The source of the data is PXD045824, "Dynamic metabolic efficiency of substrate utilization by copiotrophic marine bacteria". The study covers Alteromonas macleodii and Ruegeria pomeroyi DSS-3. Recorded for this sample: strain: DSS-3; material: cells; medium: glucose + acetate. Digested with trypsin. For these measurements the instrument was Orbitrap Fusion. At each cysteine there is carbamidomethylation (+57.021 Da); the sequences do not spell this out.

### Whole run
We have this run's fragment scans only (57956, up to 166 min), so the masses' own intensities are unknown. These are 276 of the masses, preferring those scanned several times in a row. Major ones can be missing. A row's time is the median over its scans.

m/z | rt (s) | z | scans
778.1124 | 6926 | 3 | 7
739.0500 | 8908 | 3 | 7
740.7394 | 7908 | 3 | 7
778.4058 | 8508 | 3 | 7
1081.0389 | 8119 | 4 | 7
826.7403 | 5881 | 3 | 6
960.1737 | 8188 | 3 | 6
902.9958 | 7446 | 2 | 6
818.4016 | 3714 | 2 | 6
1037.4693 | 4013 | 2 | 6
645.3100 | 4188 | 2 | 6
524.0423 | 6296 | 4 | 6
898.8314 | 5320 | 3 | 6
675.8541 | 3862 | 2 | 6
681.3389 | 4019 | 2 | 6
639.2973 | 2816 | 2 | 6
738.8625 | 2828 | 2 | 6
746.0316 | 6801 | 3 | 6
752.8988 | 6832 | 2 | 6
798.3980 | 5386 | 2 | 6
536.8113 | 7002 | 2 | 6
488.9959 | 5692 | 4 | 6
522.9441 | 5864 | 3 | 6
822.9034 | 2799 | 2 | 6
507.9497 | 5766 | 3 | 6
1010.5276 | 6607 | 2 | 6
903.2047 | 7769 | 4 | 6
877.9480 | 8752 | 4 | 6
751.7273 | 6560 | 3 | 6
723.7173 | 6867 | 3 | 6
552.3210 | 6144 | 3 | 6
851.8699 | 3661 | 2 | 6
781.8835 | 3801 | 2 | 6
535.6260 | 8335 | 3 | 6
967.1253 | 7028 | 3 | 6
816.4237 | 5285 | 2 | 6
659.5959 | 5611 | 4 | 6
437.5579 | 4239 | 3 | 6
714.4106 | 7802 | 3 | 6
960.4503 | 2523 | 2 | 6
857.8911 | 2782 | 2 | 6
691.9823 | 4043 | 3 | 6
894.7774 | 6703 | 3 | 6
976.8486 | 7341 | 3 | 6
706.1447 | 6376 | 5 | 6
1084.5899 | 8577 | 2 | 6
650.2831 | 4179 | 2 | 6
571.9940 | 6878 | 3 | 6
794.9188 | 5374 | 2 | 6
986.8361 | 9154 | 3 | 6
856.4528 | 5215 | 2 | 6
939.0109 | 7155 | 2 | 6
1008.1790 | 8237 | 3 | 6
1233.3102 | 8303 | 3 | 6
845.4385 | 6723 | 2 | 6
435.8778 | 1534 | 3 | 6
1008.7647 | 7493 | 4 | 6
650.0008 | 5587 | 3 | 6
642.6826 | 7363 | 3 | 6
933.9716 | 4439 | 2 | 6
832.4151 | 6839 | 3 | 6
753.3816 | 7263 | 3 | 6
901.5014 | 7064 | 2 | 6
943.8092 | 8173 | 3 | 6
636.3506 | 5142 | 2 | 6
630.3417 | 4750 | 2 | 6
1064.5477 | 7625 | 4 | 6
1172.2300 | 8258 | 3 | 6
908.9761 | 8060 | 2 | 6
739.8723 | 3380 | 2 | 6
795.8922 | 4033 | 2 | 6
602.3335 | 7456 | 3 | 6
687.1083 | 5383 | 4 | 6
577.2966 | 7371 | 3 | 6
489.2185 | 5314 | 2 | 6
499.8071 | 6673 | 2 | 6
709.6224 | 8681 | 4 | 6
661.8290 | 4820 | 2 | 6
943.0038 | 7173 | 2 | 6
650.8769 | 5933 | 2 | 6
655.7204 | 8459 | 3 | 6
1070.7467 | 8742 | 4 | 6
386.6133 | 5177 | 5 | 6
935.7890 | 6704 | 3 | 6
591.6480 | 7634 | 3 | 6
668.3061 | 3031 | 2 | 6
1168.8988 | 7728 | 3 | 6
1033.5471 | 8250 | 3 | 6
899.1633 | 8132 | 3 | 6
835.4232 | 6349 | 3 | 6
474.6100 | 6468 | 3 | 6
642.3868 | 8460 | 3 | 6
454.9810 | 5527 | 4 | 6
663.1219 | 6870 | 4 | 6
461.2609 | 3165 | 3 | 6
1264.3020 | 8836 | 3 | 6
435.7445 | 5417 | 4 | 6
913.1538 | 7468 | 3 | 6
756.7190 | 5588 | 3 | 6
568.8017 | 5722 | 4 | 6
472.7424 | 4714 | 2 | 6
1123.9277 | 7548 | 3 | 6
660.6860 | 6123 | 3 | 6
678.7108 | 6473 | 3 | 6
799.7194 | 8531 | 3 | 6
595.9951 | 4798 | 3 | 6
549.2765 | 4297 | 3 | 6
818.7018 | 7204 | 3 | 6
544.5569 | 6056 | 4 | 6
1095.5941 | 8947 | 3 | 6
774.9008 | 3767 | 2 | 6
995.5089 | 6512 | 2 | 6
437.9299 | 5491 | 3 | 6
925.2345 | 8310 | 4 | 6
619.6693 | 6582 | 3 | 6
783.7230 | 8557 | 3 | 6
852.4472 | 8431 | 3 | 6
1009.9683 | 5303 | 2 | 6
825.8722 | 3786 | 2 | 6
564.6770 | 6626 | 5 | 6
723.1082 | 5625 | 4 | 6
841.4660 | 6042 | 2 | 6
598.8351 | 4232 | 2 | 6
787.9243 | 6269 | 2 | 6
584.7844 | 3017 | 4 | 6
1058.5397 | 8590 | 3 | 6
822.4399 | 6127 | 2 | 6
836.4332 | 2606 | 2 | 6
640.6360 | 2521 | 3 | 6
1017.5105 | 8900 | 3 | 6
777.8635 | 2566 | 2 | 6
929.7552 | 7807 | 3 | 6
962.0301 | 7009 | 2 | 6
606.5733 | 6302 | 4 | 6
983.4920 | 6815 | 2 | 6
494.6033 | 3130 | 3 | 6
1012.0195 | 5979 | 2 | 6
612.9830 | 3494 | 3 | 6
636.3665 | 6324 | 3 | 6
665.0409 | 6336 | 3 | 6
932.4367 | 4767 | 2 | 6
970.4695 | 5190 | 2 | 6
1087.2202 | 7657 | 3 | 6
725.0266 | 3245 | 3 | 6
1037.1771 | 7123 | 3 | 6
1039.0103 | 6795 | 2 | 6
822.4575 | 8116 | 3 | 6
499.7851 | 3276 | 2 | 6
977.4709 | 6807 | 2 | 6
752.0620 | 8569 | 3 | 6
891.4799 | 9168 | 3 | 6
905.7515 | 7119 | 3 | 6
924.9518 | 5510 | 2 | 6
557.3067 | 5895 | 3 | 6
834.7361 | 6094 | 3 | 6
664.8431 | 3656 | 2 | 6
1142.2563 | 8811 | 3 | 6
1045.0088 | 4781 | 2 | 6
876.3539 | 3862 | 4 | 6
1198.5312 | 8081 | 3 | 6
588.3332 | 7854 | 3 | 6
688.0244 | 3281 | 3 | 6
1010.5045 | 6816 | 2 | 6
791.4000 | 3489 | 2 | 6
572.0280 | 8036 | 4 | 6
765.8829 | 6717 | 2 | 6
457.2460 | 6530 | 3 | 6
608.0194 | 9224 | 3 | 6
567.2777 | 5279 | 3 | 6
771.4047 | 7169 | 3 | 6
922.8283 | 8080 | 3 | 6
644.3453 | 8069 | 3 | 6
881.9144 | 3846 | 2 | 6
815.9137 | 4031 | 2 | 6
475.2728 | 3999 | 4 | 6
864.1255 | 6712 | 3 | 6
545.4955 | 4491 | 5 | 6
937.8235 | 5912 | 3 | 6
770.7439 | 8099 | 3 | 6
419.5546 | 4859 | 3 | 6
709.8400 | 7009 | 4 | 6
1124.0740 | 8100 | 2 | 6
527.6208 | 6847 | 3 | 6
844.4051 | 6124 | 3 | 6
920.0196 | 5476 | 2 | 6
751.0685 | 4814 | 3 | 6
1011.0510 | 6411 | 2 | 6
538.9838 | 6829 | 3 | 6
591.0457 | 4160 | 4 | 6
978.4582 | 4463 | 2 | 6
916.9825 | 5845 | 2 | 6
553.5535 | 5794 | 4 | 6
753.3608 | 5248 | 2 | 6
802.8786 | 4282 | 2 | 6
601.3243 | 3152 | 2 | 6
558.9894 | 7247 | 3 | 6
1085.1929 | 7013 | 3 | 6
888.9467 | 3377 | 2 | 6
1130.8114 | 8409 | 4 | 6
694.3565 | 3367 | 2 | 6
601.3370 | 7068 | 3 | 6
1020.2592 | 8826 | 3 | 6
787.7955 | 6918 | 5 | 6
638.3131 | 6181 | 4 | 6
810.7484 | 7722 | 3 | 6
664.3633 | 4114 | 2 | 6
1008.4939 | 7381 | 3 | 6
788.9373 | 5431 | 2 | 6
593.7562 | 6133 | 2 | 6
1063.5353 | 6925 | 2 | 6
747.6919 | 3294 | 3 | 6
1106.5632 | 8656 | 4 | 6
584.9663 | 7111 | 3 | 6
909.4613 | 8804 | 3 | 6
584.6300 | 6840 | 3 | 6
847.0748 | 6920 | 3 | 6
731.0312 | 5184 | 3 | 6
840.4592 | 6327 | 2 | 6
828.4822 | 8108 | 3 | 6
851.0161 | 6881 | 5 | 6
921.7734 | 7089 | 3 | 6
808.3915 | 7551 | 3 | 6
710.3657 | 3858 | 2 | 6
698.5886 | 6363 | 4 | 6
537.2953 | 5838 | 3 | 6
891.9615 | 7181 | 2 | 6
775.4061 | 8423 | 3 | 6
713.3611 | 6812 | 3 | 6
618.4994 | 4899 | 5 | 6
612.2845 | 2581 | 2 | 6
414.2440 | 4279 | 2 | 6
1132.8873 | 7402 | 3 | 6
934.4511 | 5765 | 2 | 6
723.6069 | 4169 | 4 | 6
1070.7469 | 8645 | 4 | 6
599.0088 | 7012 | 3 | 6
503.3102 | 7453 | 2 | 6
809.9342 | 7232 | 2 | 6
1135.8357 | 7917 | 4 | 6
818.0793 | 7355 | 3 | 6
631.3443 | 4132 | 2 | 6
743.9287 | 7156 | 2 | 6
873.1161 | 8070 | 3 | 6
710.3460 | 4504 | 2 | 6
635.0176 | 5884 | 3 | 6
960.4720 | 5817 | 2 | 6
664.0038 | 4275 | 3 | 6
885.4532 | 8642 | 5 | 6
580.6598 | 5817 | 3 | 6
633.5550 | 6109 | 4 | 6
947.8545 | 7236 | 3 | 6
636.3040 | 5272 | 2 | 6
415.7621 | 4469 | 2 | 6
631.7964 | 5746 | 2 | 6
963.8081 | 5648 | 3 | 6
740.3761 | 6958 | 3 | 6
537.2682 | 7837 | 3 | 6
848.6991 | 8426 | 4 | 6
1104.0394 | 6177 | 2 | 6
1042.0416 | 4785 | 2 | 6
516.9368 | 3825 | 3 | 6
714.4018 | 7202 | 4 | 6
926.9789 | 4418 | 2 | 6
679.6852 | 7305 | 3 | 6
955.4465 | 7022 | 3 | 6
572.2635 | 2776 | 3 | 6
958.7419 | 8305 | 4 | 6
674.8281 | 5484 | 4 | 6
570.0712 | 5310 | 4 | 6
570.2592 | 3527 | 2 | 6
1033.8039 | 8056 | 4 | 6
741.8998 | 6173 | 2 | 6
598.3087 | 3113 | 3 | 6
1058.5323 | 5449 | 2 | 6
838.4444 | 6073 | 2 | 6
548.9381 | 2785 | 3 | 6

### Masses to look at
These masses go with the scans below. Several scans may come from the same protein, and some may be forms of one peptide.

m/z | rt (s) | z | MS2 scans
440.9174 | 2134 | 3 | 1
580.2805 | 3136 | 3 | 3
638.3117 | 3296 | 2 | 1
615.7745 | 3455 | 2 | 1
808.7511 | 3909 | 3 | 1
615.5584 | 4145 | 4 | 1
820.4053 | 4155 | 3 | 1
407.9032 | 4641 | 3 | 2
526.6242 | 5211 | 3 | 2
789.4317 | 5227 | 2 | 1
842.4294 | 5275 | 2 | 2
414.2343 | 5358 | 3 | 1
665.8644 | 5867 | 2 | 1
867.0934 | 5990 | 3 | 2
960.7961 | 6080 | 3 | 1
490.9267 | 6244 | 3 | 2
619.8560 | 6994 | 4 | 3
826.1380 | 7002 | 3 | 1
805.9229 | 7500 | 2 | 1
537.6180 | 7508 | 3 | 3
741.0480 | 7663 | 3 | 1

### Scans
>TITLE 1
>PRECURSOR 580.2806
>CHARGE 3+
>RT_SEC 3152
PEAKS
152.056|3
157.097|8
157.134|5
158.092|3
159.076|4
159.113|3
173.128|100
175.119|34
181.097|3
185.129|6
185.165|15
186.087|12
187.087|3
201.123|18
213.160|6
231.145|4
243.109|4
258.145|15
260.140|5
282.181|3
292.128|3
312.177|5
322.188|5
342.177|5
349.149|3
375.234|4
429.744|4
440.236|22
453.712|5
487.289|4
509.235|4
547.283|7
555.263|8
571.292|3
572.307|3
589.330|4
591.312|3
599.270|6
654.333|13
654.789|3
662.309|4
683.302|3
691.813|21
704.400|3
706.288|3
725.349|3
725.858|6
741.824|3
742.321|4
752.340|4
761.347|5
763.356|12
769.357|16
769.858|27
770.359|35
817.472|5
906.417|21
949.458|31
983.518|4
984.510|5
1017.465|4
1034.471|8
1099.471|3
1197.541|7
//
Proposed peptides:
- SIGVGQYQHDVDQHR (prob. 0.99)
Protein: Small ribosomal subunit protein bS1 (SPOA0306, Q5LKS3)
Fragment matches: 173.128: a2, 770.359: y13(2+) isotope, 175.119: y1, 769.858: y13(2+), 440.236: y3, 691.813: y11(2+), 906.417: y7, 201.123: b2, 769.357: y6, 258.145: b3, 654.333: y5, 186.087: int(GQ), 555.263: y4, 157.097: int(GV), 1034.471: y8, 1197.541: y9, 599.270: y9(2+), 761.347: y13-17(2+), 453.712: y7(2+), 312.177: y2, 342.177: int(GVGQ), 158.092: y1-17, 292.128: int(QY), 654.789: y10-17(2+), 349.149: int(GQY), 683.302: y11-17(2+)

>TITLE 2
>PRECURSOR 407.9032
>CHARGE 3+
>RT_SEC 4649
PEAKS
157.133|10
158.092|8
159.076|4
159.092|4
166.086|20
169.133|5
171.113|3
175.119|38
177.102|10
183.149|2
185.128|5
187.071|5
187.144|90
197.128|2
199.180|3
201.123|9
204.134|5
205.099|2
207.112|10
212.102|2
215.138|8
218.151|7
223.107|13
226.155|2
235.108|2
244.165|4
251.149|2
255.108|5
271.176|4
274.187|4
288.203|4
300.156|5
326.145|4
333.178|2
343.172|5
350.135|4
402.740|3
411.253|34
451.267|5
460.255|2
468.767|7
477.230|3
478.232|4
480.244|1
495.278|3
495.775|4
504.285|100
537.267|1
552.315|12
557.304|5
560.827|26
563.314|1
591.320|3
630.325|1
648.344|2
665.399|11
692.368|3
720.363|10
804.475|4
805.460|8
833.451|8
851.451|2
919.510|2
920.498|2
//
Proposed peptides:
- TLADRLTYLR (prob. 0.99)
Protein: Small ribosomal subunit protein bS1 (SPOA0306, Q5LKS3)
Fragment matches: 504.285: y8(2+), 187.144: a2, 175.119: y1, 411.253: y6(2+), 560.827: y9(2+), 552.315: y4, 665.399: y5, 157.133: int(LA-28), 158.092: y1-17, 215.138: b2, 468.767: y7(2+), 185.128: int(LA), 451.267: y3, 300.156: int(LAD), 343.172: int(ADR), 187.071: int(AD), 557.304: b5, 271.176: y2-17, 495.775: y8-17(2+), 288.203: y2, 804.475: y6-17, 159.076: int(AD-28), 495.278: y8-18(2+), 402.740: y6-17(2+), 460.255: y7-17(2+), 197.128: b2-18

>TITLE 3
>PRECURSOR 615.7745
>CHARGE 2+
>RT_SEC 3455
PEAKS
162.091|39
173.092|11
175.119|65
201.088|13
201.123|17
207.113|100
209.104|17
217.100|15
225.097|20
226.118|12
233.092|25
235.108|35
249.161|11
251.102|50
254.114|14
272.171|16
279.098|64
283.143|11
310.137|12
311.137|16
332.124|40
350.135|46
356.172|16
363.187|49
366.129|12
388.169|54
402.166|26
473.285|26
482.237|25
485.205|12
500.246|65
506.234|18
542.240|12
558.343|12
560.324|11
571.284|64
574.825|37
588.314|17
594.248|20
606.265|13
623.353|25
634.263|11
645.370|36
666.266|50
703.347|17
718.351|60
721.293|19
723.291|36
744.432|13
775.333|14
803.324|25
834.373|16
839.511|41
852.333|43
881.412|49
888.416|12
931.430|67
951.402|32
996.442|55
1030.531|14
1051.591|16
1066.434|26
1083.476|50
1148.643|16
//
Proposed peptides:
- FSDYFAHSEK (prob. 0.99)
Protein: Small ribosomal subunit protein bS1 (SPOA0306, Q5LKS3)
Fragment matches: 207.113: a2, 500.246: y4, 571.284: y5, 718.351: y6, 996.442: y8, 1083.476: y9, 881.412: y7, 363.187: y3, 350.135: b3, 332.124: b3-18, 235.108: b2, 1066.434: b9-18, 482.237: y4-18, 356.172: int(FAH), 217.100: b2-18, 366.129: int(SDY), 542.240: y9(2+)
Looks chimeric with: YDVEECMQR, charge 2, m/z 615.25; its peaks: 175.119: y1, 279.098: b2, 594.248: y4, 723.291: y5, 852.333: y6, 951.402: y7

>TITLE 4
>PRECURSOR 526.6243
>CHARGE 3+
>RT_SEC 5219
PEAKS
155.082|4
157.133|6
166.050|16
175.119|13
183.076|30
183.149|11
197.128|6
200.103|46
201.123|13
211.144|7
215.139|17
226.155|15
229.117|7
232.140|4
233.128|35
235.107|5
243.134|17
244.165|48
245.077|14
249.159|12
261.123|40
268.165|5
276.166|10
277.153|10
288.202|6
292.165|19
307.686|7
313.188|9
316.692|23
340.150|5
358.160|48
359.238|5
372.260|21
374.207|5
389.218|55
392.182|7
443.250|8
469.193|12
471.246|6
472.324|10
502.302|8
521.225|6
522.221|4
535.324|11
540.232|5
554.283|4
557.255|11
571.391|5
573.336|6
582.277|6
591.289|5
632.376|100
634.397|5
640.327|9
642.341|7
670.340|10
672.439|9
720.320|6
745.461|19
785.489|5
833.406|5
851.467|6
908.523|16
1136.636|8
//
Proposed peptides:
- AQLEDIYLPYKPK (prob. 0.99)
Protein: Small ribosomal subunit protein bS1 (SPOA0306, Q5LKS3)
Fragment matches: 632.376: y5, 389.218: int(PYK), 244.165: y2, 358.160: int(LED), 200.103: b2, 261.123: int(PY), 233.128: int(PY-28), 183.076: b2-17, 316.692: y5(2+), 372.260: y3, 745.461: y6, 292.165: int(YK), 243.134: int(LE), 215.139: int(LE-28), 908.523: y7, 226.155: y2-18, 245.077: int(ED), 201.123: int(DI-28), 249.159: int(IY-28), 557.255: b5, 183.149: int(LP-28), 535.324: y4, 277.153: int(IY), 670.340: b6, 313.188: b3, 1136.636: y9, 502.302: int(LPYK), 392.182: int(DIY), 642.341: a6, 229.117: int(DI), 211.144: int(LP), 471.246: int(LEDI), 521.225: int(EDIY), 540.232: b5-17, 340.150: int(LED-18), 374.207: int(YLP), 833.406: b7, 268.165: y4(2+)

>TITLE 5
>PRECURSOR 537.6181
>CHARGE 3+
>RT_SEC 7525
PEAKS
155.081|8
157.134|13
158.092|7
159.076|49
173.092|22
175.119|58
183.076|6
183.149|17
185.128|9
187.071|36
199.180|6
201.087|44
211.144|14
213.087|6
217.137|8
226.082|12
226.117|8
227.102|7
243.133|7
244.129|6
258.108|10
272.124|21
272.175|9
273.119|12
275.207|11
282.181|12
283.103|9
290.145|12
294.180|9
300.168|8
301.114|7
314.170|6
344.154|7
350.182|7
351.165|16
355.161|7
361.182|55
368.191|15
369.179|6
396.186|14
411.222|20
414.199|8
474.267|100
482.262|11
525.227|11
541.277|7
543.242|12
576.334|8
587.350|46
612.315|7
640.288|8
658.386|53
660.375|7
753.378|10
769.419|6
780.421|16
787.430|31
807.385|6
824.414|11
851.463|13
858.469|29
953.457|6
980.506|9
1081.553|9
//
Proposed peptides:
- ENGLEPLAEAILADR (prob. 0.99)
Protein: Small ribosomal subunit protein bS1 (SPOA0306, Q5LKS3)
Fragment matches: 474.267: y4, 175.119: y1, 361.182: y3, 658.386: y6, 587.350: y5, 201.087: int(AE), 787.430: y7, 858.469: y8, 173.092: int(AE-28), 272.124: int(AEA), 411.222: int(EPLA), 183.149: int(PL-28), 396.186: b4-18, 211.144: int(PL), 157.134: int(LA-28), 543.242: b5, 226.082: b2-18, 290.145: y2, 282.181: int(PLA), 273.119: a3, 525.227: b5-18, 482.262: int(PLAEA), 824.414: b8, 753.378: b7, 294.180: y5(2+), 185.128: int(LA), 283.103: b3-18, 640.288: b6, 414.199: b4, 344.154: y3-17, 243.133: int(LE), 158.092: y1-17, 301.114: b3, 227.102: int(EP), 807.385: b8-17, 183.076: int(AE-18), 769.419: y7-18, 953.457: b9, 314.170: int(LAE)
Looks chimeric with: DAAEAATEAGFSVDKK, charge 3, m/z 537.26; its peaks: 187.071: b2, 258.108: b3, 275.207: y2, 576.334: y5, 780.421: y7, 851.463: y8, 980.506: y9, 1081.553: y10

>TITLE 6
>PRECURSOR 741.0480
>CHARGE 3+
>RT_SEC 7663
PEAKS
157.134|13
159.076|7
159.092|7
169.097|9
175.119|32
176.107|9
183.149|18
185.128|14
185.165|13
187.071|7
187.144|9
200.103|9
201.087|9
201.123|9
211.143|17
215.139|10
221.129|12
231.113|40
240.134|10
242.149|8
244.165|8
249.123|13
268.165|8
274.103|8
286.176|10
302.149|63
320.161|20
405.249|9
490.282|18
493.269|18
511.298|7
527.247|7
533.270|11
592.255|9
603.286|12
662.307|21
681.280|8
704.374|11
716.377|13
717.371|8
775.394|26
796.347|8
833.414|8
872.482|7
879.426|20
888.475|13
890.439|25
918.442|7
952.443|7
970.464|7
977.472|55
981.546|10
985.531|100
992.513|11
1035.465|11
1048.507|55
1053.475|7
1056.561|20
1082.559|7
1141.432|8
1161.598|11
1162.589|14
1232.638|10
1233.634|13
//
Proposed peptides:
- GALAQMGAEGAGVLLYLNQEGR selected as M+3 (prob. 0.75)
Protein: GTP cyclohydrolase-2 (ribBA, Q5LMY5), if the peptide is right
Fragment matches: 302.149: y5(2+), 175.119: y1, 879.426: y7, 716.377: y6, 603.286: y5, 992.513: y8, 242.149: b3

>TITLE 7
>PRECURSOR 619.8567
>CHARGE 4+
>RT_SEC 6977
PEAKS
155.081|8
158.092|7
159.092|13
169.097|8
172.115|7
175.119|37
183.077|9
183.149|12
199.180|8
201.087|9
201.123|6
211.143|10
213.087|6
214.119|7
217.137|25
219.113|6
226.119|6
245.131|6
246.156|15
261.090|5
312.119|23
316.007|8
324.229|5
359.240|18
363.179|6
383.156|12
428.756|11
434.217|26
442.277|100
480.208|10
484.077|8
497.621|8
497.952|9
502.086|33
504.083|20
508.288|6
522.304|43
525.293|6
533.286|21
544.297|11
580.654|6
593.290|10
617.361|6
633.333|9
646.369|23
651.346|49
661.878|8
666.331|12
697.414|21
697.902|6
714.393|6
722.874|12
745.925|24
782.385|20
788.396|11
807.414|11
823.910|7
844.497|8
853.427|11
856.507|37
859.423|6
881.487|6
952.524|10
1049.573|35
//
Proposed peptides:
- NLKDLLFAAPAGARPTLGLDPGIR (prob. 0.90)
Protein: Small ribosomal subunit protein bS1 (SPOA0306, Q5LKS3)
Fragment matches: 442.277: y4, 175.119: y1, 745.925: y15(2+), 697.414: b6, 497.952: y15(3+) isotope, 497.621: y15(3+), 661.878: y13(2+), 844.497: b7, 158.092: y1-17, 881.487: y18-18(2+), 226.119: int(PAG)

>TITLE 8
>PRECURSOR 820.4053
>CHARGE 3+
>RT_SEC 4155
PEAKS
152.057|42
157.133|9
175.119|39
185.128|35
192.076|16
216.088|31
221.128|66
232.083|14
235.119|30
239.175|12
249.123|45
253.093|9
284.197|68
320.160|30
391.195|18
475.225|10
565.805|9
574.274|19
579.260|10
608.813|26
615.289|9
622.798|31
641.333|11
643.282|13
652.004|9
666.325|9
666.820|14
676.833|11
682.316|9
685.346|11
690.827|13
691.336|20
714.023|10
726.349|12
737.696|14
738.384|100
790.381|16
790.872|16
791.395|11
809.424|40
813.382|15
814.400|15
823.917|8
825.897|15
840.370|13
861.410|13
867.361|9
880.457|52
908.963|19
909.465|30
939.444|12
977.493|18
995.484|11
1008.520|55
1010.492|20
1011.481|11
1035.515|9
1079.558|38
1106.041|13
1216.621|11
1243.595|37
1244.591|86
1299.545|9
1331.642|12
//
Proposed peptides:
- TFAADHGLTTIDHAQAAPHLSER (prob. 0.99)
Protein: GTP cyclohydrolase-2 (ribBA, Q5LMY5)
Fragment matches: 738.384: y6, 221.128: a2, 1008.520: y9, 880.457: y8, 249.123: b2, 809.424: y7, 175.119: y1, 1079.558: y10, 1243.595: b12, 320.160: b3, 909.465: y17(2+) isotope, 235.119: int(PH), 608.813: y11(2+), 908.963: y17(2+), 977.493: y18(2+), 391.195: b4, 790.381: b15(2+), 814.400: p-18(3+), 813.382: b8, 825.897: b16(2+), 737.696: y21(3+), 690.827: b13(2+), 861.410: b17(2+), 1106.041: y21(2+), 643.282: b6, 726.349: b14(2+), 1331.642: y12, 1216.621: y11, 641.333: y5, 714.023: y20(3+), 666.325: y12(2+), 615.289: a6, 253.093: int(DH), 823.917: y15(2+)

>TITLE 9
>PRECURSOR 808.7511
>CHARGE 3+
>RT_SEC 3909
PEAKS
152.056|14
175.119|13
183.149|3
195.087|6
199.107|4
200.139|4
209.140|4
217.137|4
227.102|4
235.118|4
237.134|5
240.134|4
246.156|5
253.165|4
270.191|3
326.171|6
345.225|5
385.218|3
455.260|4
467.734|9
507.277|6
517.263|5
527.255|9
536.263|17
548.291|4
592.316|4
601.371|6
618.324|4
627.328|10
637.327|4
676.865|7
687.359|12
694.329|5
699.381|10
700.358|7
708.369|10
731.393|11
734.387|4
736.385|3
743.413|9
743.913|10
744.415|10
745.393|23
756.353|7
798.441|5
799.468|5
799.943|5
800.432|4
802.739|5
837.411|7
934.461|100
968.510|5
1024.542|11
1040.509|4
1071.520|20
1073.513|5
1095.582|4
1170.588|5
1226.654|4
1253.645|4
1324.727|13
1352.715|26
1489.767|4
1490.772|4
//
Proposed peptides:
- IRDGKEPLDASAVHPEAYEVAR selected as M+1 (prob. 0.99)
Protein: Small ribosomal subunit protein bS1 (SPOA0306, Q5LKS3)
Fragment matches: 934.461: y8, 1352.715: b13, 745.393: b14(2+), 1071.520: y9, 536.263: y9(2+), 175.119: y1, 1324.727: a13, 1024.542: b9, 627.328: b12(2+), 708.369: y6, 699.381: b6, 527.255: y9-18(2+), 467.734: y8(2+), 676.865: b13(2+), 837.411: y7, 700.358: y13(2+), 326.171: int(PLD), 802.739: p-17(3+), 345.225: y3, 246.156: y2, 1170.588: y10, 237.134: int(VH), 548.291: b10(2+), 1253.645: b12, 618.324: b12-18(2+), 227.102: int(EP), 1490.772: b14 isotope, 455.260: b8(2+), 637.327: y5, 209.140: int(VH-28), 235.118: int(HP), 199.107: int(EP-28), 1095.582: b10, 253.165: b2-17, 1489.767: b14, 385.218: b3, 736.385: b14-18(2+), 270.191: b2

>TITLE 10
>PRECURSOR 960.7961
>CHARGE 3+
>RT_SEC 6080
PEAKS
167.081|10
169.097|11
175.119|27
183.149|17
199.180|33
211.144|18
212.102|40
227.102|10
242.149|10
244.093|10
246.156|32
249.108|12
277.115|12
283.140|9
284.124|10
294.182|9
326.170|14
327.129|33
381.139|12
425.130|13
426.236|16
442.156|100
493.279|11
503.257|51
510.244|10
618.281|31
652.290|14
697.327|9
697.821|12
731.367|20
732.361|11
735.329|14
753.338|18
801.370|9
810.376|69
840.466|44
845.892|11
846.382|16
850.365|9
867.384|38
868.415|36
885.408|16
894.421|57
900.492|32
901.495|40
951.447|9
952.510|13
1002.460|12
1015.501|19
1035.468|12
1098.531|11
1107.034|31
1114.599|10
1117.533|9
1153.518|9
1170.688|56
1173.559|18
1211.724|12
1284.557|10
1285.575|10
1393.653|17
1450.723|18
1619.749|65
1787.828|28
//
Proposed peptides:
- LIPNDDPLTNPAPEGYGTFHIDAGEAR (prob. 0.99)
Protein: Uncharacterized protein (SPO1337a, V5UYW8)
Fragment matches: 442.156: int(PNDD), 810.376: y15(2+), 1619.749: y15, 894.421: y17(2+), 503.257: y5, 212.102: int(PN), 868.415: y8, 199.180: a2, 327.129: int(PND), 246.156: y2, 1107.034: y21(2+), 618.281: y6, 1787.828: y17, 175.119: y1, 731.367: y7, 1015.501: y9, 1173.559: y11, 211.144: int(IP), 753.338: y14-17(2+), 1393.653: y13, 183.149: int(IP-28), 426.236: int(PLTN), 885.408: y17-18(2+), 326.170: int(DPL), 652.290: int(PNDDPL), 845.892: y16(2+), 1098.531: y10-18, 169.097: int(PA), 284.124: int(PEG), 227.102: int(PE), 244.093: int(DAG), 697.327: y13(2+), 801.370: y15-18(2+), 951.447: y18(2+), 283.140: int(NPA)

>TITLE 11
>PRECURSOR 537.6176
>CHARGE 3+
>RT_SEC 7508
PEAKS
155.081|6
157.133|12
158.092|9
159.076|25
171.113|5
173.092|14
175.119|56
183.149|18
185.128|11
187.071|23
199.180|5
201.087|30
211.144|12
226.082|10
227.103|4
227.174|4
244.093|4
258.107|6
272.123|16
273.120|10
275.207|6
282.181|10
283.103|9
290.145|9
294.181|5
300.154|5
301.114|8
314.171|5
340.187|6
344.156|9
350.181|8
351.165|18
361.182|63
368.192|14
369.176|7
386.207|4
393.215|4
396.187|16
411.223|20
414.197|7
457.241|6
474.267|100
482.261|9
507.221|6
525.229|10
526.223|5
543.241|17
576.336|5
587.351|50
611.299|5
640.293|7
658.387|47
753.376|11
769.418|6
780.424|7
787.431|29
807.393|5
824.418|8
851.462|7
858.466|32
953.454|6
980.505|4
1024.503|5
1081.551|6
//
Same precursor as scan 5 and at about the same time. Shared peaks include scan 5's y2, y3, y4, y5, y5(2+), y6, y7 and y8.
Proposed peptides:
- ENGLEPLAEAILADR (prob. 0.99)
Protein: Small ribosomal subunit protein bS1 (SPOA0306, Q5LKS3)
Fragment matches: 474.267: y4, 361.182: y3, 175.119: y1, 587.351: y5, 658.387: y6, 858.466: y8, 201.087: int(AE), 787.431: y7, 411.223: int(EPLA), 183.149: int(PL-28), 543.241: b5, 396.187: b4-18, 272.123: int(AEA), 173.092: int(AE-28), 211.144: int(PL), 157.133: int(LA-28), 753.376: b7, 185.128: int(LA), 525.229: b5-18, 282.181: int(PLA), 226.082: b2-18, 273.120: a3, 482.261: int(PLAEA), 344.156: y3-17, 290.145: y2, 158.092: y1-17, 283.103: b3-18, 301.114: b3, 824.418: b8, 640.293: b6, 414.197: b4, 457.241: y4-17, 953.454: b9, 769.418: y7-18, 340.187: int(LEP), 314.171: int(LAE), 294.181: y5(2+), 1024.503: b10, 199.180: int(IL-28), 300.154: int(GLE), 807.393: b8-17, 171.113: int(GL), 244.093: b2, 227.103: int(EP), 227.174: int(IL)
Looks chimeric with: DAAEAATEAGFSVDKK, charge 3, m/z 537.26; its peaks: 187.071: b2, 258.107: b3, 275.207: y2, 576.336: y5, 780.424: y7, 851.462: y8, 980.505: y9, 1081.551: y10

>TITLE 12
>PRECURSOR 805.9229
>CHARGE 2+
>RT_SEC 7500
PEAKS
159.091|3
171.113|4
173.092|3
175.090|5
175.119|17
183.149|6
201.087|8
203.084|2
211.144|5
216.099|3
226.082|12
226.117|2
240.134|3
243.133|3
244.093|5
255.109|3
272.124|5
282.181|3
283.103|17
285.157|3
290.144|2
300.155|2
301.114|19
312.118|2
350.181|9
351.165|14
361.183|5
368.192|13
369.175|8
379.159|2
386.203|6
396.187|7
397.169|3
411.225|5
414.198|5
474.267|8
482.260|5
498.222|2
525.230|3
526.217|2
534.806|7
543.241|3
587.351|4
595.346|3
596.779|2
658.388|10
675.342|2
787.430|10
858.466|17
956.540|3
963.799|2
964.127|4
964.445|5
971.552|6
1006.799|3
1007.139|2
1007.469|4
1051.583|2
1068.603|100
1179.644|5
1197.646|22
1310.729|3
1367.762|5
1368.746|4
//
The same neutral mass as scan 11, in a different charge state and at about the same time. Shared peaks include scan 11's y1, y2, y3, y4, y5, y6, y7 and y8.
Proposed peptides:
- ENGLEPLAEAILADR (prob. 0.99)
Protein: Small ribosomal subunit protein bS1 (SPOA0306, Q5LKS3)
Fragment matches: 1068.603: y10, 1197.646: y11, 301.114: b3, 175.119: y1, 858.466: y8, 283.103: b3-18, 226.082: b2-18, 658.388: y6, 787.430: y7, 474.267: y4, 201.087: int(AE), 396.187: b4-18, 534.806: y10(2+), 183.149: int(PL-28), 386.203: a4, 971.552: y9, 1179.644: y11-18, 244.093: b2, 1367.762: y13, 361.183: y3, 211.144: int(PL), 272.124: int(AEA), 482.260: int(PLAEA), 414.198: b4, 411.225: int(EPLA), 171.113: int(GL), 1007.469: b10-17, 587.351: y5, 525.230: b5-18, 243.133: int(LE), 285.157: int(NGL), 1310.729: y12, 282.181: int(PLA), 595.346: int(PLAEAI), 543.241: b5, 173.092: int(AE-28), 397.169: b4-17, 216.099: a2, 300.155: int(GLE), 1051.583: y10-17, 526.217: b5-17, 290.144: y2

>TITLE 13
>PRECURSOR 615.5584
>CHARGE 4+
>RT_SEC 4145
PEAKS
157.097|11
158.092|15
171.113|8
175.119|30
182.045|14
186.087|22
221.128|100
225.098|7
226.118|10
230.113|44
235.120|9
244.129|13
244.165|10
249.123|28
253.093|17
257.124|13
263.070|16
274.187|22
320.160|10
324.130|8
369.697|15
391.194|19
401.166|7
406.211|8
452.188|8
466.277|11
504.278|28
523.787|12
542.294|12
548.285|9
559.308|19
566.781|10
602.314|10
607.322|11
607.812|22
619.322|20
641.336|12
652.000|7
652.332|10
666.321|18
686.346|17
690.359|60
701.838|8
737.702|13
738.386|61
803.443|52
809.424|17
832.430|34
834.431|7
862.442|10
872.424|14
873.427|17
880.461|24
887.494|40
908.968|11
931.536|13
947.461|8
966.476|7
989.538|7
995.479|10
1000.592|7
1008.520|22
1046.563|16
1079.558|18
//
Same neutral mass as scan 8, in a different charge state and at about the same time. Recurring here: scan 8's y6, y7, y8, y9, y10, y12(2+), y17(2+) and y21(3+).
Proposed peptides:
- TFAADHGLTTIDHAQAAPHLSER (prob. 0.99)
Protein: GTP cyclohydrolase-2 (ribBA, Q5LMY5)
Fragment matches: 221.128: a2, 738.386: y6, 175.119: y1, 504.278: y4, 249.123: b2, 880.461: y8, 1008.520: y9, 391.194: b4, 666.321: y12(2+), 1079.558: y10, 253.093: int(DH), 809.424: y7, 369.697: y6(2+), 158.092: y1-17, 244.129: y4-17(2+), 737.702: y21(3+), 641.336: y5, 908.968: y17(2+), 652.332: y18(3+) isotope, 320.160: b3, 235.120: int(PH), 406.211: y11(3+), 171.113: int(GL), 452.188: int(DHAQ), 324.130: int(ADH), 225.098: int(DH-28), 652.000: y18(3+)
Looks chimeric with: NADKLAAMIER, charge 2, m/z 616.33; its peaks: 186.087: b2, 542.294: b5, 548.285: y4, 619.322: y5, 690.359: y6, 803.443: y7, 931.536: y8, 1046.563: y9

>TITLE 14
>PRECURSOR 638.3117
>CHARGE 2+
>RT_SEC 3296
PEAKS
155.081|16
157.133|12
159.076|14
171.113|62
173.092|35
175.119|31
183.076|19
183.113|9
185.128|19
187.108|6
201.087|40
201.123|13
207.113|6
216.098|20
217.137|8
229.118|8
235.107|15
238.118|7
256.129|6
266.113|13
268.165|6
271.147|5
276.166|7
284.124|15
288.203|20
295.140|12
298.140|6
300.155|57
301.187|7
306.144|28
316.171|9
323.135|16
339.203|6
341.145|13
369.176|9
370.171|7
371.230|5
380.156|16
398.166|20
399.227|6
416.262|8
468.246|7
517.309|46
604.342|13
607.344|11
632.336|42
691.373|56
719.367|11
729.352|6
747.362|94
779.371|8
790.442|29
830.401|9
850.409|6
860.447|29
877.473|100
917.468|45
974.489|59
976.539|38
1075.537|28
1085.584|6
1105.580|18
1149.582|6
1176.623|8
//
Proposed peptides:
- EATGGLDDTQLR (prob. 0.99)
Protein: Small ribosomal subunit protein bS1 (SPOA0306, Q5LKS3)
Fragment matches: 747.362: y6, 974.489: y9, 517.309: y4, 917.468: y8, 632.336: y5, 201.087: b2, 173.092: a2, 175.119: y1, 860.447: y7, 1075.537: y10, 398.166: b5-18, 216.098: int(TGG), 288.203: y2, 183.076: b2-18, 284.124: b3-18, 159.076: int(TG), 201.123: int(LD-28), 341.145: b4-18, 416.262: y3, 229.118: int(LD), 729.352: y6-18
Looks chimeric with: VAEVSVSTQVTR, charge 2, m/z 638.35; its peaks: 171.113: b2, 276.166: y2, 300.155: b3, 604.342: y5, 691.373: y6, 790.442: y7, 877.473: y8, 976.539: y9, 1105.580: y10, 1176.623: y11

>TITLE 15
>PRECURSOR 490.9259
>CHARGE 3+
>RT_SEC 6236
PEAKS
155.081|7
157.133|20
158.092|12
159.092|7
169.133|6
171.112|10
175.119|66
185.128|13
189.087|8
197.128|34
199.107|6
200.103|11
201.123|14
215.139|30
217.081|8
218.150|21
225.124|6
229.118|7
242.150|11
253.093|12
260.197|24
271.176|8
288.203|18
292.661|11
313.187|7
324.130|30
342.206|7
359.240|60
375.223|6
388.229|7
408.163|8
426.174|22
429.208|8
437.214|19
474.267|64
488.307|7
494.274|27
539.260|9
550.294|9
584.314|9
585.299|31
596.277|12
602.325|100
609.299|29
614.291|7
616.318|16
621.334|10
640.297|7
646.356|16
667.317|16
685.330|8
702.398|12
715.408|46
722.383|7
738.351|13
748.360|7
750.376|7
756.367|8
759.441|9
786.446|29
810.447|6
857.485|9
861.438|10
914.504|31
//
Proposed peptides:
- GGGGSGALGAALQDALR (prob. 0.99)
Protein: Small ribosomal subunit protein bS1 (SPOA0306, Q5LKS3)
Fragment matches: 602.325: y5, 175.119: y1, 474.267: y4, 359.240: y3, 715.408: y6, 585.299: y5-17, 914.504: y9, 786.446: y7, 426.174: b7-18, 157.133: int(AL-28), 288.203: y2, 667.317: b10-18, 738.351: b11-18, 185.128: int(AL), 596.277: b9-18, 158.092: y1-17, 200.103: int(GAA), 242.150: int(LQ), 292.661: y5-18(2+), 171.112: int(LG), 539.260: b8-18, 584.314: y5-18, 857.485: y8, 271.176: y2-17, 685.330: b10, 756.367: b11, 614.291: b9, 313.187: int(ALQ)

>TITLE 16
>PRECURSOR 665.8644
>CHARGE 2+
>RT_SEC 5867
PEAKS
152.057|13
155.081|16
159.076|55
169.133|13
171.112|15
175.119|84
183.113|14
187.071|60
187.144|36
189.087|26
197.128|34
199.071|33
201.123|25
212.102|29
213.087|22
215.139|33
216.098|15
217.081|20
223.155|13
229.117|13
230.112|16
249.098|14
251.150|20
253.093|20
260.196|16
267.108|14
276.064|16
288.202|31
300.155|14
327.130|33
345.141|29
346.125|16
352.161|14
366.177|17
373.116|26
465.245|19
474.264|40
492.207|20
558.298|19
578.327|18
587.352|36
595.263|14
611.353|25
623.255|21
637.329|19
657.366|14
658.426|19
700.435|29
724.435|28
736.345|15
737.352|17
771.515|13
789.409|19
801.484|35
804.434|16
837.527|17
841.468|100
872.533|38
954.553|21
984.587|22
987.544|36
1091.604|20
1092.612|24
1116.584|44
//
Proposed peptides:
- LTEDATLLGELR (prob. 0.99)
Protein: Small ribosomal subunit protein bS1 (SPOA0306, Q5LKS3)
Fragment matches: 175.119: y1, 1116.584: y10, 474.264: y4, 587.352: y5, 987.544: y9, 187.144: a2, 801.484: y7, 197.128: b2-18, 215.139: b2, 288.202: y2, 700.435: y6, 346.125: int(TED), 300.155: int(LGE)

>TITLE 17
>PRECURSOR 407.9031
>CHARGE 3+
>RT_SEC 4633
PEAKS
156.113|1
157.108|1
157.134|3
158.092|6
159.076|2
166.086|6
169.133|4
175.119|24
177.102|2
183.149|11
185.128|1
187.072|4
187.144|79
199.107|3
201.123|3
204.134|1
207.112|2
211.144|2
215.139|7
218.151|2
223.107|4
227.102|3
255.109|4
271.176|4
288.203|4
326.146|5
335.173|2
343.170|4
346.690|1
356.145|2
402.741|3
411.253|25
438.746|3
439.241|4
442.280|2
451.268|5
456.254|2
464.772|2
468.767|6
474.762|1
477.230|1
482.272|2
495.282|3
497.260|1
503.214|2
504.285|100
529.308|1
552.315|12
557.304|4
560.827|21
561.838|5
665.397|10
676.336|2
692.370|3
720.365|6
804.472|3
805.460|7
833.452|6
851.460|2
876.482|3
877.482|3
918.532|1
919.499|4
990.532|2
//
The same precursor as scan 2 and at about the same time. Recurring here: scan 2's y2, y3, y4, y5, y6(2+), y7(2+), y8(2+) and y9(2+).
Proposed peptides:
- TLADRLTYLR (prob. 0.99)
Protein: Small ribosomal subunit protein bS1 (SPOA0306, Q5LKS3)
Fragment matches: 504.285: y8(2+), 187.144: a2, 411.253: y6(2+), 175.119: y1, 560.827: y9(2+), 552.315: y4, 665.397: y5, 215.139: b2, 158.092: y1-17, 468.767: y7(2+), 451.268: y3, 187.072: int(AD), 271.176: y2-17, 288.203: y2, 343.170: int(ADR), 557.304: b5, 919.499: y7-17, 402.741: y6-17(2+), 495.282: y8-18(2+), 804.472: y6-17, 157.134: int(LA-28), 159.076: int(AD-28), 990.532: y8-17, 456.254: int(LADR), 185.128: int(LA), 157.108: y1-18, 529.308: a5

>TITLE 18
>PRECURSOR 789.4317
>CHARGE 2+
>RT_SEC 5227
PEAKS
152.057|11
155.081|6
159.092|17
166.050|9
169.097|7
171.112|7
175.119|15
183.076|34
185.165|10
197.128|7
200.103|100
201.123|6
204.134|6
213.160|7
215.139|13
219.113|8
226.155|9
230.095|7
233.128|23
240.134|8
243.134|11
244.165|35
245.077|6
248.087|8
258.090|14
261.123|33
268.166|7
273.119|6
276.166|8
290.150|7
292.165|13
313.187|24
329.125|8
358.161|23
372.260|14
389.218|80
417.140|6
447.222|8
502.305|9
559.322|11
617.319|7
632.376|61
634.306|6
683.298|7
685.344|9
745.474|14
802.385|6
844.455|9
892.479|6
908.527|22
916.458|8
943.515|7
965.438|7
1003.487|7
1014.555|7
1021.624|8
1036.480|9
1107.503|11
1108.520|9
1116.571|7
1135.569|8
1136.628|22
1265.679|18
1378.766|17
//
Same neutral mass as scan 4, at another charge and at about the same time. Recurring here: scan 4's b2, b3, y2, y3, y5, y7 and y9.
Proposed peptides:
- AQLEDIYLPYKPK (prob. 0.99)
Protein: Small ribosomal subunit protein bS1 (SPOA0306, Q5LKS3)
Fragment matches: 200.103: b2, 389.218: int(PYK), 632.376: y5, 244.165: y2, 183.076: b2-17, 313.187: b3, 358.161: int(LED), 1136.628: y9, 908.527: y7, 1265.679: y10, 1378.766: y11, 372.260: y3, 226.155: y2-18, 502.305: int(LPYK)

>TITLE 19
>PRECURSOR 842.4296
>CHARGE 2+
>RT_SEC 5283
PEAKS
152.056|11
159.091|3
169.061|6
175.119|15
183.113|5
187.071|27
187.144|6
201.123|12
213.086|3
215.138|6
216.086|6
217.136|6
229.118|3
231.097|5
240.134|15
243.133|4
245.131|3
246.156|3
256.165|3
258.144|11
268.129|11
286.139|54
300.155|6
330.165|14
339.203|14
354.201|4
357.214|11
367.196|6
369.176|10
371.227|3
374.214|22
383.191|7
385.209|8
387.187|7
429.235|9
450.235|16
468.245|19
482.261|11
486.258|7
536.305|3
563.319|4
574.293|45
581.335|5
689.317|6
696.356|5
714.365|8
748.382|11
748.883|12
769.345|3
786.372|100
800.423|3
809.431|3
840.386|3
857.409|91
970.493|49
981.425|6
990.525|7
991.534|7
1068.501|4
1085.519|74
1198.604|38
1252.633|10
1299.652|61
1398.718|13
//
Proposed peptides:
- EGVVTLDIAPDAEGAAR (prob. 0.99)
Protein: Small ribosomal subunit protein bS1 (SPOA0306, Q5LKS3)
Fragment matches: 786.372: y8, 857.409: y9, 1085.519: y11, 1299.652: y13, 286.139: b3, 970.493: y10, 574.293: y6, 1198.604: y12, 187.071: b2, 374.214: y4, 468.245: b5-18, 175.119: y1, 330.165: int(TLD), 1398.718: y14, 201.123: int(VT), 258.144: a3, 268.129: b3-18, 357.214: a4, 429.235: int(VTLD), 385.209: b4, 714.365: b7, 486.258: b5, 367.196: b4-18, 689.317: y7, 169.061: b2-18, 215.138: int(TL), 187.144: int(TL-28), 300.155: int(DIA), 183.113: int(VT-18), 696.356: b7-18, 1068.501: y11-17, 769.345: y8-17, 213.086: int(PD), 246.156: y2, 840.386: y9-17, 229.118: int(LD), 256.165: int(GVV), 809.431: b8-18

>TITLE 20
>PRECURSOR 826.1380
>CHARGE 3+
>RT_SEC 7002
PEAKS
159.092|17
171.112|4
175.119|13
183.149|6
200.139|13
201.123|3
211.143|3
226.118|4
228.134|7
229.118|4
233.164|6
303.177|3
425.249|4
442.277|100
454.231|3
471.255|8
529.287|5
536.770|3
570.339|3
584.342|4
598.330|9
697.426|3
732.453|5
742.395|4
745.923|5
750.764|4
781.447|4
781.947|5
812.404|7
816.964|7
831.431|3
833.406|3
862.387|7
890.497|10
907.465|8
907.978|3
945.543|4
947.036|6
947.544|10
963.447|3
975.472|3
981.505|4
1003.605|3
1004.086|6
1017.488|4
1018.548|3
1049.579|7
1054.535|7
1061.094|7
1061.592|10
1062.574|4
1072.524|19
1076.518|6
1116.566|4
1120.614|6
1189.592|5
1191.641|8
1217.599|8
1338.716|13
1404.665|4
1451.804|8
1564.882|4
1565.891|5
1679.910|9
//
The same neutral mass as scan 7, in a different charge state and at about the same time. Shared peaks include scan 7's b6, y1, y4 and y15(2+).
Proposed peptides:
- NLKDLLFAAPAGARPTLGLDPGIR (prob. 0.90)
Protein: Small ribosomal subunit protein bS1 (SPOA0306, Q5LKS3)
Fragment matches: 442.277: y4, 200.139: a2, 175.119: y1, 1061.592: y21(2+) isotope, 890.497: y18(2+), 947.544: y19(2+) isotope, 471.255: b4, 228.134: b2, 816.964: y17(2+), 1061.094: y21(2+), 947.036: y19(2+), 745.923: y15(2+), 781.947: y16(2+) isotope, 226.118: int(PAG), 584.342: b5, 425.249: y4-17, 229.118: int(DL), 781.447: y16(2+), 171.112: int(LG), 697.426: b6, 201.123: int(DL-28), 454.231: b4-17

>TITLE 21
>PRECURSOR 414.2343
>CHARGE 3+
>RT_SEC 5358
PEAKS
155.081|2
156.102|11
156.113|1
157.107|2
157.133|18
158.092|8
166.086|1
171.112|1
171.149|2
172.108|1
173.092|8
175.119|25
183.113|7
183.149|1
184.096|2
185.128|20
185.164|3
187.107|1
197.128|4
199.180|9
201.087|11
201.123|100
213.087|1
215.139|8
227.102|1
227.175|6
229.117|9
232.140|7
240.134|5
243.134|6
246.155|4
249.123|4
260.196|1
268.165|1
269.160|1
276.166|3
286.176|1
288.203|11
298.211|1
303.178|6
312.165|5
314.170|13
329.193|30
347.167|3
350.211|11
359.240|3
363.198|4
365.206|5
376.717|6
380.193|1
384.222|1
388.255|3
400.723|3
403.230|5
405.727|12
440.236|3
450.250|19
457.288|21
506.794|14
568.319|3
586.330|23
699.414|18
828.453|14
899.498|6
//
Proposed peptides:
- DILAELEKPGR (prob. 0.99)
Protein: Small ribosomal subunit protein bS1 (SPOA0306, Q5LKS3)
Fragment matches: 201.123: a2, 329.193: y3, 175.119: y1, 586.330: y5, 457.288: y4, 185.128: int(LA), 450.250: y8(2+), 157.133: int(LA-28), 699.414: y6, 828.453: y7, 506.794: y9(2+), 314.170: int(LAE), 405.727: y7-18(2+), 201.087: int(AE), 350.211: y6(2+), 229.117: b2, 199.180: int(IL-28), 215.139: int(EL-28), 173.092: int(AE-28), 158.092: y1-17, 232.140: y2, 227.175: int(IL), 899.498: y8, 243.134: int(EL), 312.165: y3-17, 568.319: y5-18, 155.081: int(PG), 157.107: y1-18, 298.211: int(ILA)

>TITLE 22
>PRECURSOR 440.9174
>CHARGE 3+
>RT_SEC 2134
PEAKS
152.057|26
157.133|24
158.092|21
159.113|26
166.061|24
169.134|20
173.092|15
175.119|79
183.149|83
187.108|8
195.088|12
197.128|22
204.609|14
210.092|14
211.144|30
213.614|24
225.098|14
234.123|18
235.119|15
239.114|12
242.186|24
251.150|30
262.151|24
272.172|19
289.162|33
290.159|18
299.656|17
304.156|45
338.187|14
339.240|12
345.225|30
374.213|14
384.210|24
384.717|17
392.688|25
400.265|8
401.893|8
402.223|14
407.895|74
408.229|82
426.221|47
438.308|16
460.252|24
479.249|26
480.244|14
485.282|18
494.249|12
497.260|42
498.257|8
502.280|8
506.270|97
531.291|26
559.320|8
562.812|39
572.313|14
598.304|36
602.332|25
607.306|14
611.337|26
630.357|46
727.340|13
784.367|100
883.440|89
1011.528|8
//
Proposed peptides:
- VPLKVGETAHNR (prob. 0.99)
Protein: GTP cyclohydrolase-2 (ribBA, Q5LMY5)
Fragment matches: 784.367: y7, 506.270: y9(2+), 883.440: y8, 408.229: y11(3+) isotope, 175.119: y1, 407.895: y11(3+), 426.221: y3, 497.260: y4, 562.812: y10(2+), 598.304: y5, 289.162: y2, 211.144: b4-17(2+), 479.249: y4-18, 611.337: y11(2+), 602.332: y11-18(2+), 392.688: y7(2+), 242.186: int(LK), 213.614: y3(2+), 197.128: b2, 158.092: y1-17, 169.134: a2, 299.656: y5(2+), 438.308: b4, 173.092: int(TA), 339.240: int(PLK), 1011.528: y9

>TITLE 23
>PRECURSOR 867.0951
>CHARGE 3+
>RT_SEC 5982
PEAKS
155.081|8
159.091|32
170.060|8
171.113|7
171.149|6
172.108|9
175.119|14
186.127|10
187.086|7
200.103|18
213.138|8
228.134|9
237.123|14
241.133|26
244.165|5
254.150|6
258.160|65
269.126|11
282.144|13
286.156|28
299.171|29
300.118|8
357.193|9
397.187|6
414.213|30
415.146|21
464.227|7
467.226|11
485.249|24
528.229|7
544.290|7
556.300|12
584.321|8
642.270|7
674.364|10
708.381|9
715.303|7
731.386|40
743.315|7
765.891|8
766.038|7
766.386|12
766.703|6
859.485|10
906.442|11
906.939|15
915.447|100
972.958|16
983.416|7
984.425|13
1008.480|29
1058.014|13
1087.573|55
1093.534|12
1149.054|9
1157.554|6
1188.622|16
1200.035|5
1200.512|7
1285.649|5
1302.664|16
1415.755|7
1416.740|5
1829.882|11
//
Proposed peptides:
- WVQAVADPSDDLNTPMKGPLGTMR (prob. 0.99)
Protein: GTP cyclohydrolase-2 (ribBA, Q5LMY5)
Fragment matches: 915.447: y17(2+), 258.160: a2, 1087.573: y10, 731.386: y7, 159.091: imm W, 414.213: b3, 1008.480: y19(2+), 299.171: int(VQA), 286.156: b2, 485.249: b4, 415.146: int(DPSD), 200.103: int(QA), 1302.664: y12, 1188.622: y11, 972.958: y18(2+), 906.939: y17-17(2+), 175.119: y1, 1058.014: y20(2+), 766.386: y14(2+) isotope, 1093.534: y21(2+), 906.442: y17-18(2+), 1829.882: y17, 674.364: y6, 859.485: y8, 1149.054: y22-17(2+), 228.134: int(VQ), 357.193: y7-18(2+), 708.381: y13(2+), 172.108: int(QA-28), 765.891: y14(2+), 155.081: int(GP), 584.321: b5, 300.118: int(DPS), 1415.755: y13, 528.229: int(PSDDL), 464.227: y4, 642.270: int(PSDDLN), 171.113: int(AV), 544.290: y10(2+), 1157.554: y22(2+), 397.187: b3-17, 1285.649: y12-17

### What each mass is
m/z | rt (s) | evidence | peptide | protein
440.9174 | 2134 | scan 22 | VPLKVGETAHNR | ribBA
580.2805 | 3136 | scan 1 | SIGVGQYQHDVDQHR | Small ribosomal subunit protein bS1 (Q5LKS3)
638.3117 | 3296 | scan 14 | EATGGLDDTQLR | Small ribosomal subunit protein bS1 (Q5LKS3)
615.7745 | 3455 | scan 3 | FSDYFAHSEK | Small ribosomal subunit protein bS1 (Q5LKS3)
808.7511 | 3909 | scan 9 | IRDGKEPLDASAVHPEAYEVAR selected as M+1 | Small ribosomal subunit protein bS1 (Q5LKS3)
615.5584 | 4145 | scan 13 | TFAADHGLTTIDHAQAAPHLSER | ribBA
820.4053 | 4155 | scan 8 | TFAADHGLTTIDHAQAAPHLSER | ribBA
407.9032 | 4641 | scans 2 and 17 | TLADRLTYLR | Small ribosomal subunit protein bS1 (Q5LKS3)
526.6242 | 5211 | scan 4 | AQLEDIYLPYKPK | Small ribosomal subunit protein bS1 (Q5LKS3)
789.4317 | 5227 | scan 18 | AQLEDIYLPYKPK | Small ribosomal subunit protein bS1 (Q5LKS3)
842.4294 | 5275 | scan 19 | EGVVTLDIAPDAEGAAR | Small ribosomal subunit protein bS1 (Q5LKS3)
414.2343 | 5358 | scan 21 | DILAELEKPGR | Small ribosomal subunit protein bS1 (Q5LKS3)
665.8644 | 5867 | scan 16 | LTEDATLLGELR | Small ribosomal subunit protein bS1 (Q5LKS3)
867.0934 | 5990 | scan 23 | WVQAVADPSDDLNTPMKGPLGTMR | ribBA
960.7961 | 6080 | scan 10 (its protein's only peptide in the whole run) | LIPNDDPLTNPAPEGYGTFHIDAGEAR | Uncharacterized protein (V5UYW8) (rests on one peptide)
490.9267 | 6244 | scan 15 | GGGGSGALGAALQDALR | Small ribosomal subunit protein bS1 (Q5LKS3)
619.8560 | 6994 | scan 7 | NLKDLLFAAPAGARPTLGLDPGIR | Small ribosomal subunit protein bS1 (Q5LKS3)
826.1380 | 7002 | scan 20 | NLKDLLFAAPAGARPTLGLDPGIR | Small ribosomal subunit protein bS1 (Q5LKS3)
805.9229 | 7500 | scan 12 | ENGLEPLAEAILADR | Small ribosomal subunit protein bS1 (Q5LKS3)
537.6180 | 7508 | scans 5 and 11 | ENGLEPLAEAILADR | Small ribosomal subunit protein bS1 (Q5LKS3)
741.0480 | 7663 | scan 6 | GALAQMGAEGAGVLLYLNQEGR selected as M+3 (uncertain) | ribBA, if the peptide is right

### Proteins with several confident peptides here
- Scans 1, 2, 3, 4, 5, 7, 9, 11, 12, 14, 15, 16, 17, 18, 19, 20 and 21: 12 peptides of Small ribosomal subunit protein bS1 (SPOA0306, Q5LKS3). These scans cover residues 41-62, 96-108, 118-132, 166-177, 201-210, 228-244, 304-327, 458-472, 550-571, 611-621 and 747-763 of its 765 residues.
- Scans 8, 13, 22 and 23: 3 peptides of GTP cyclohydrolase-2 (ribBA, Q5LMY5). These scans cover residues 90-113, 146-168 and 338-349 of its 363 residues. Scan 6 may belong here too.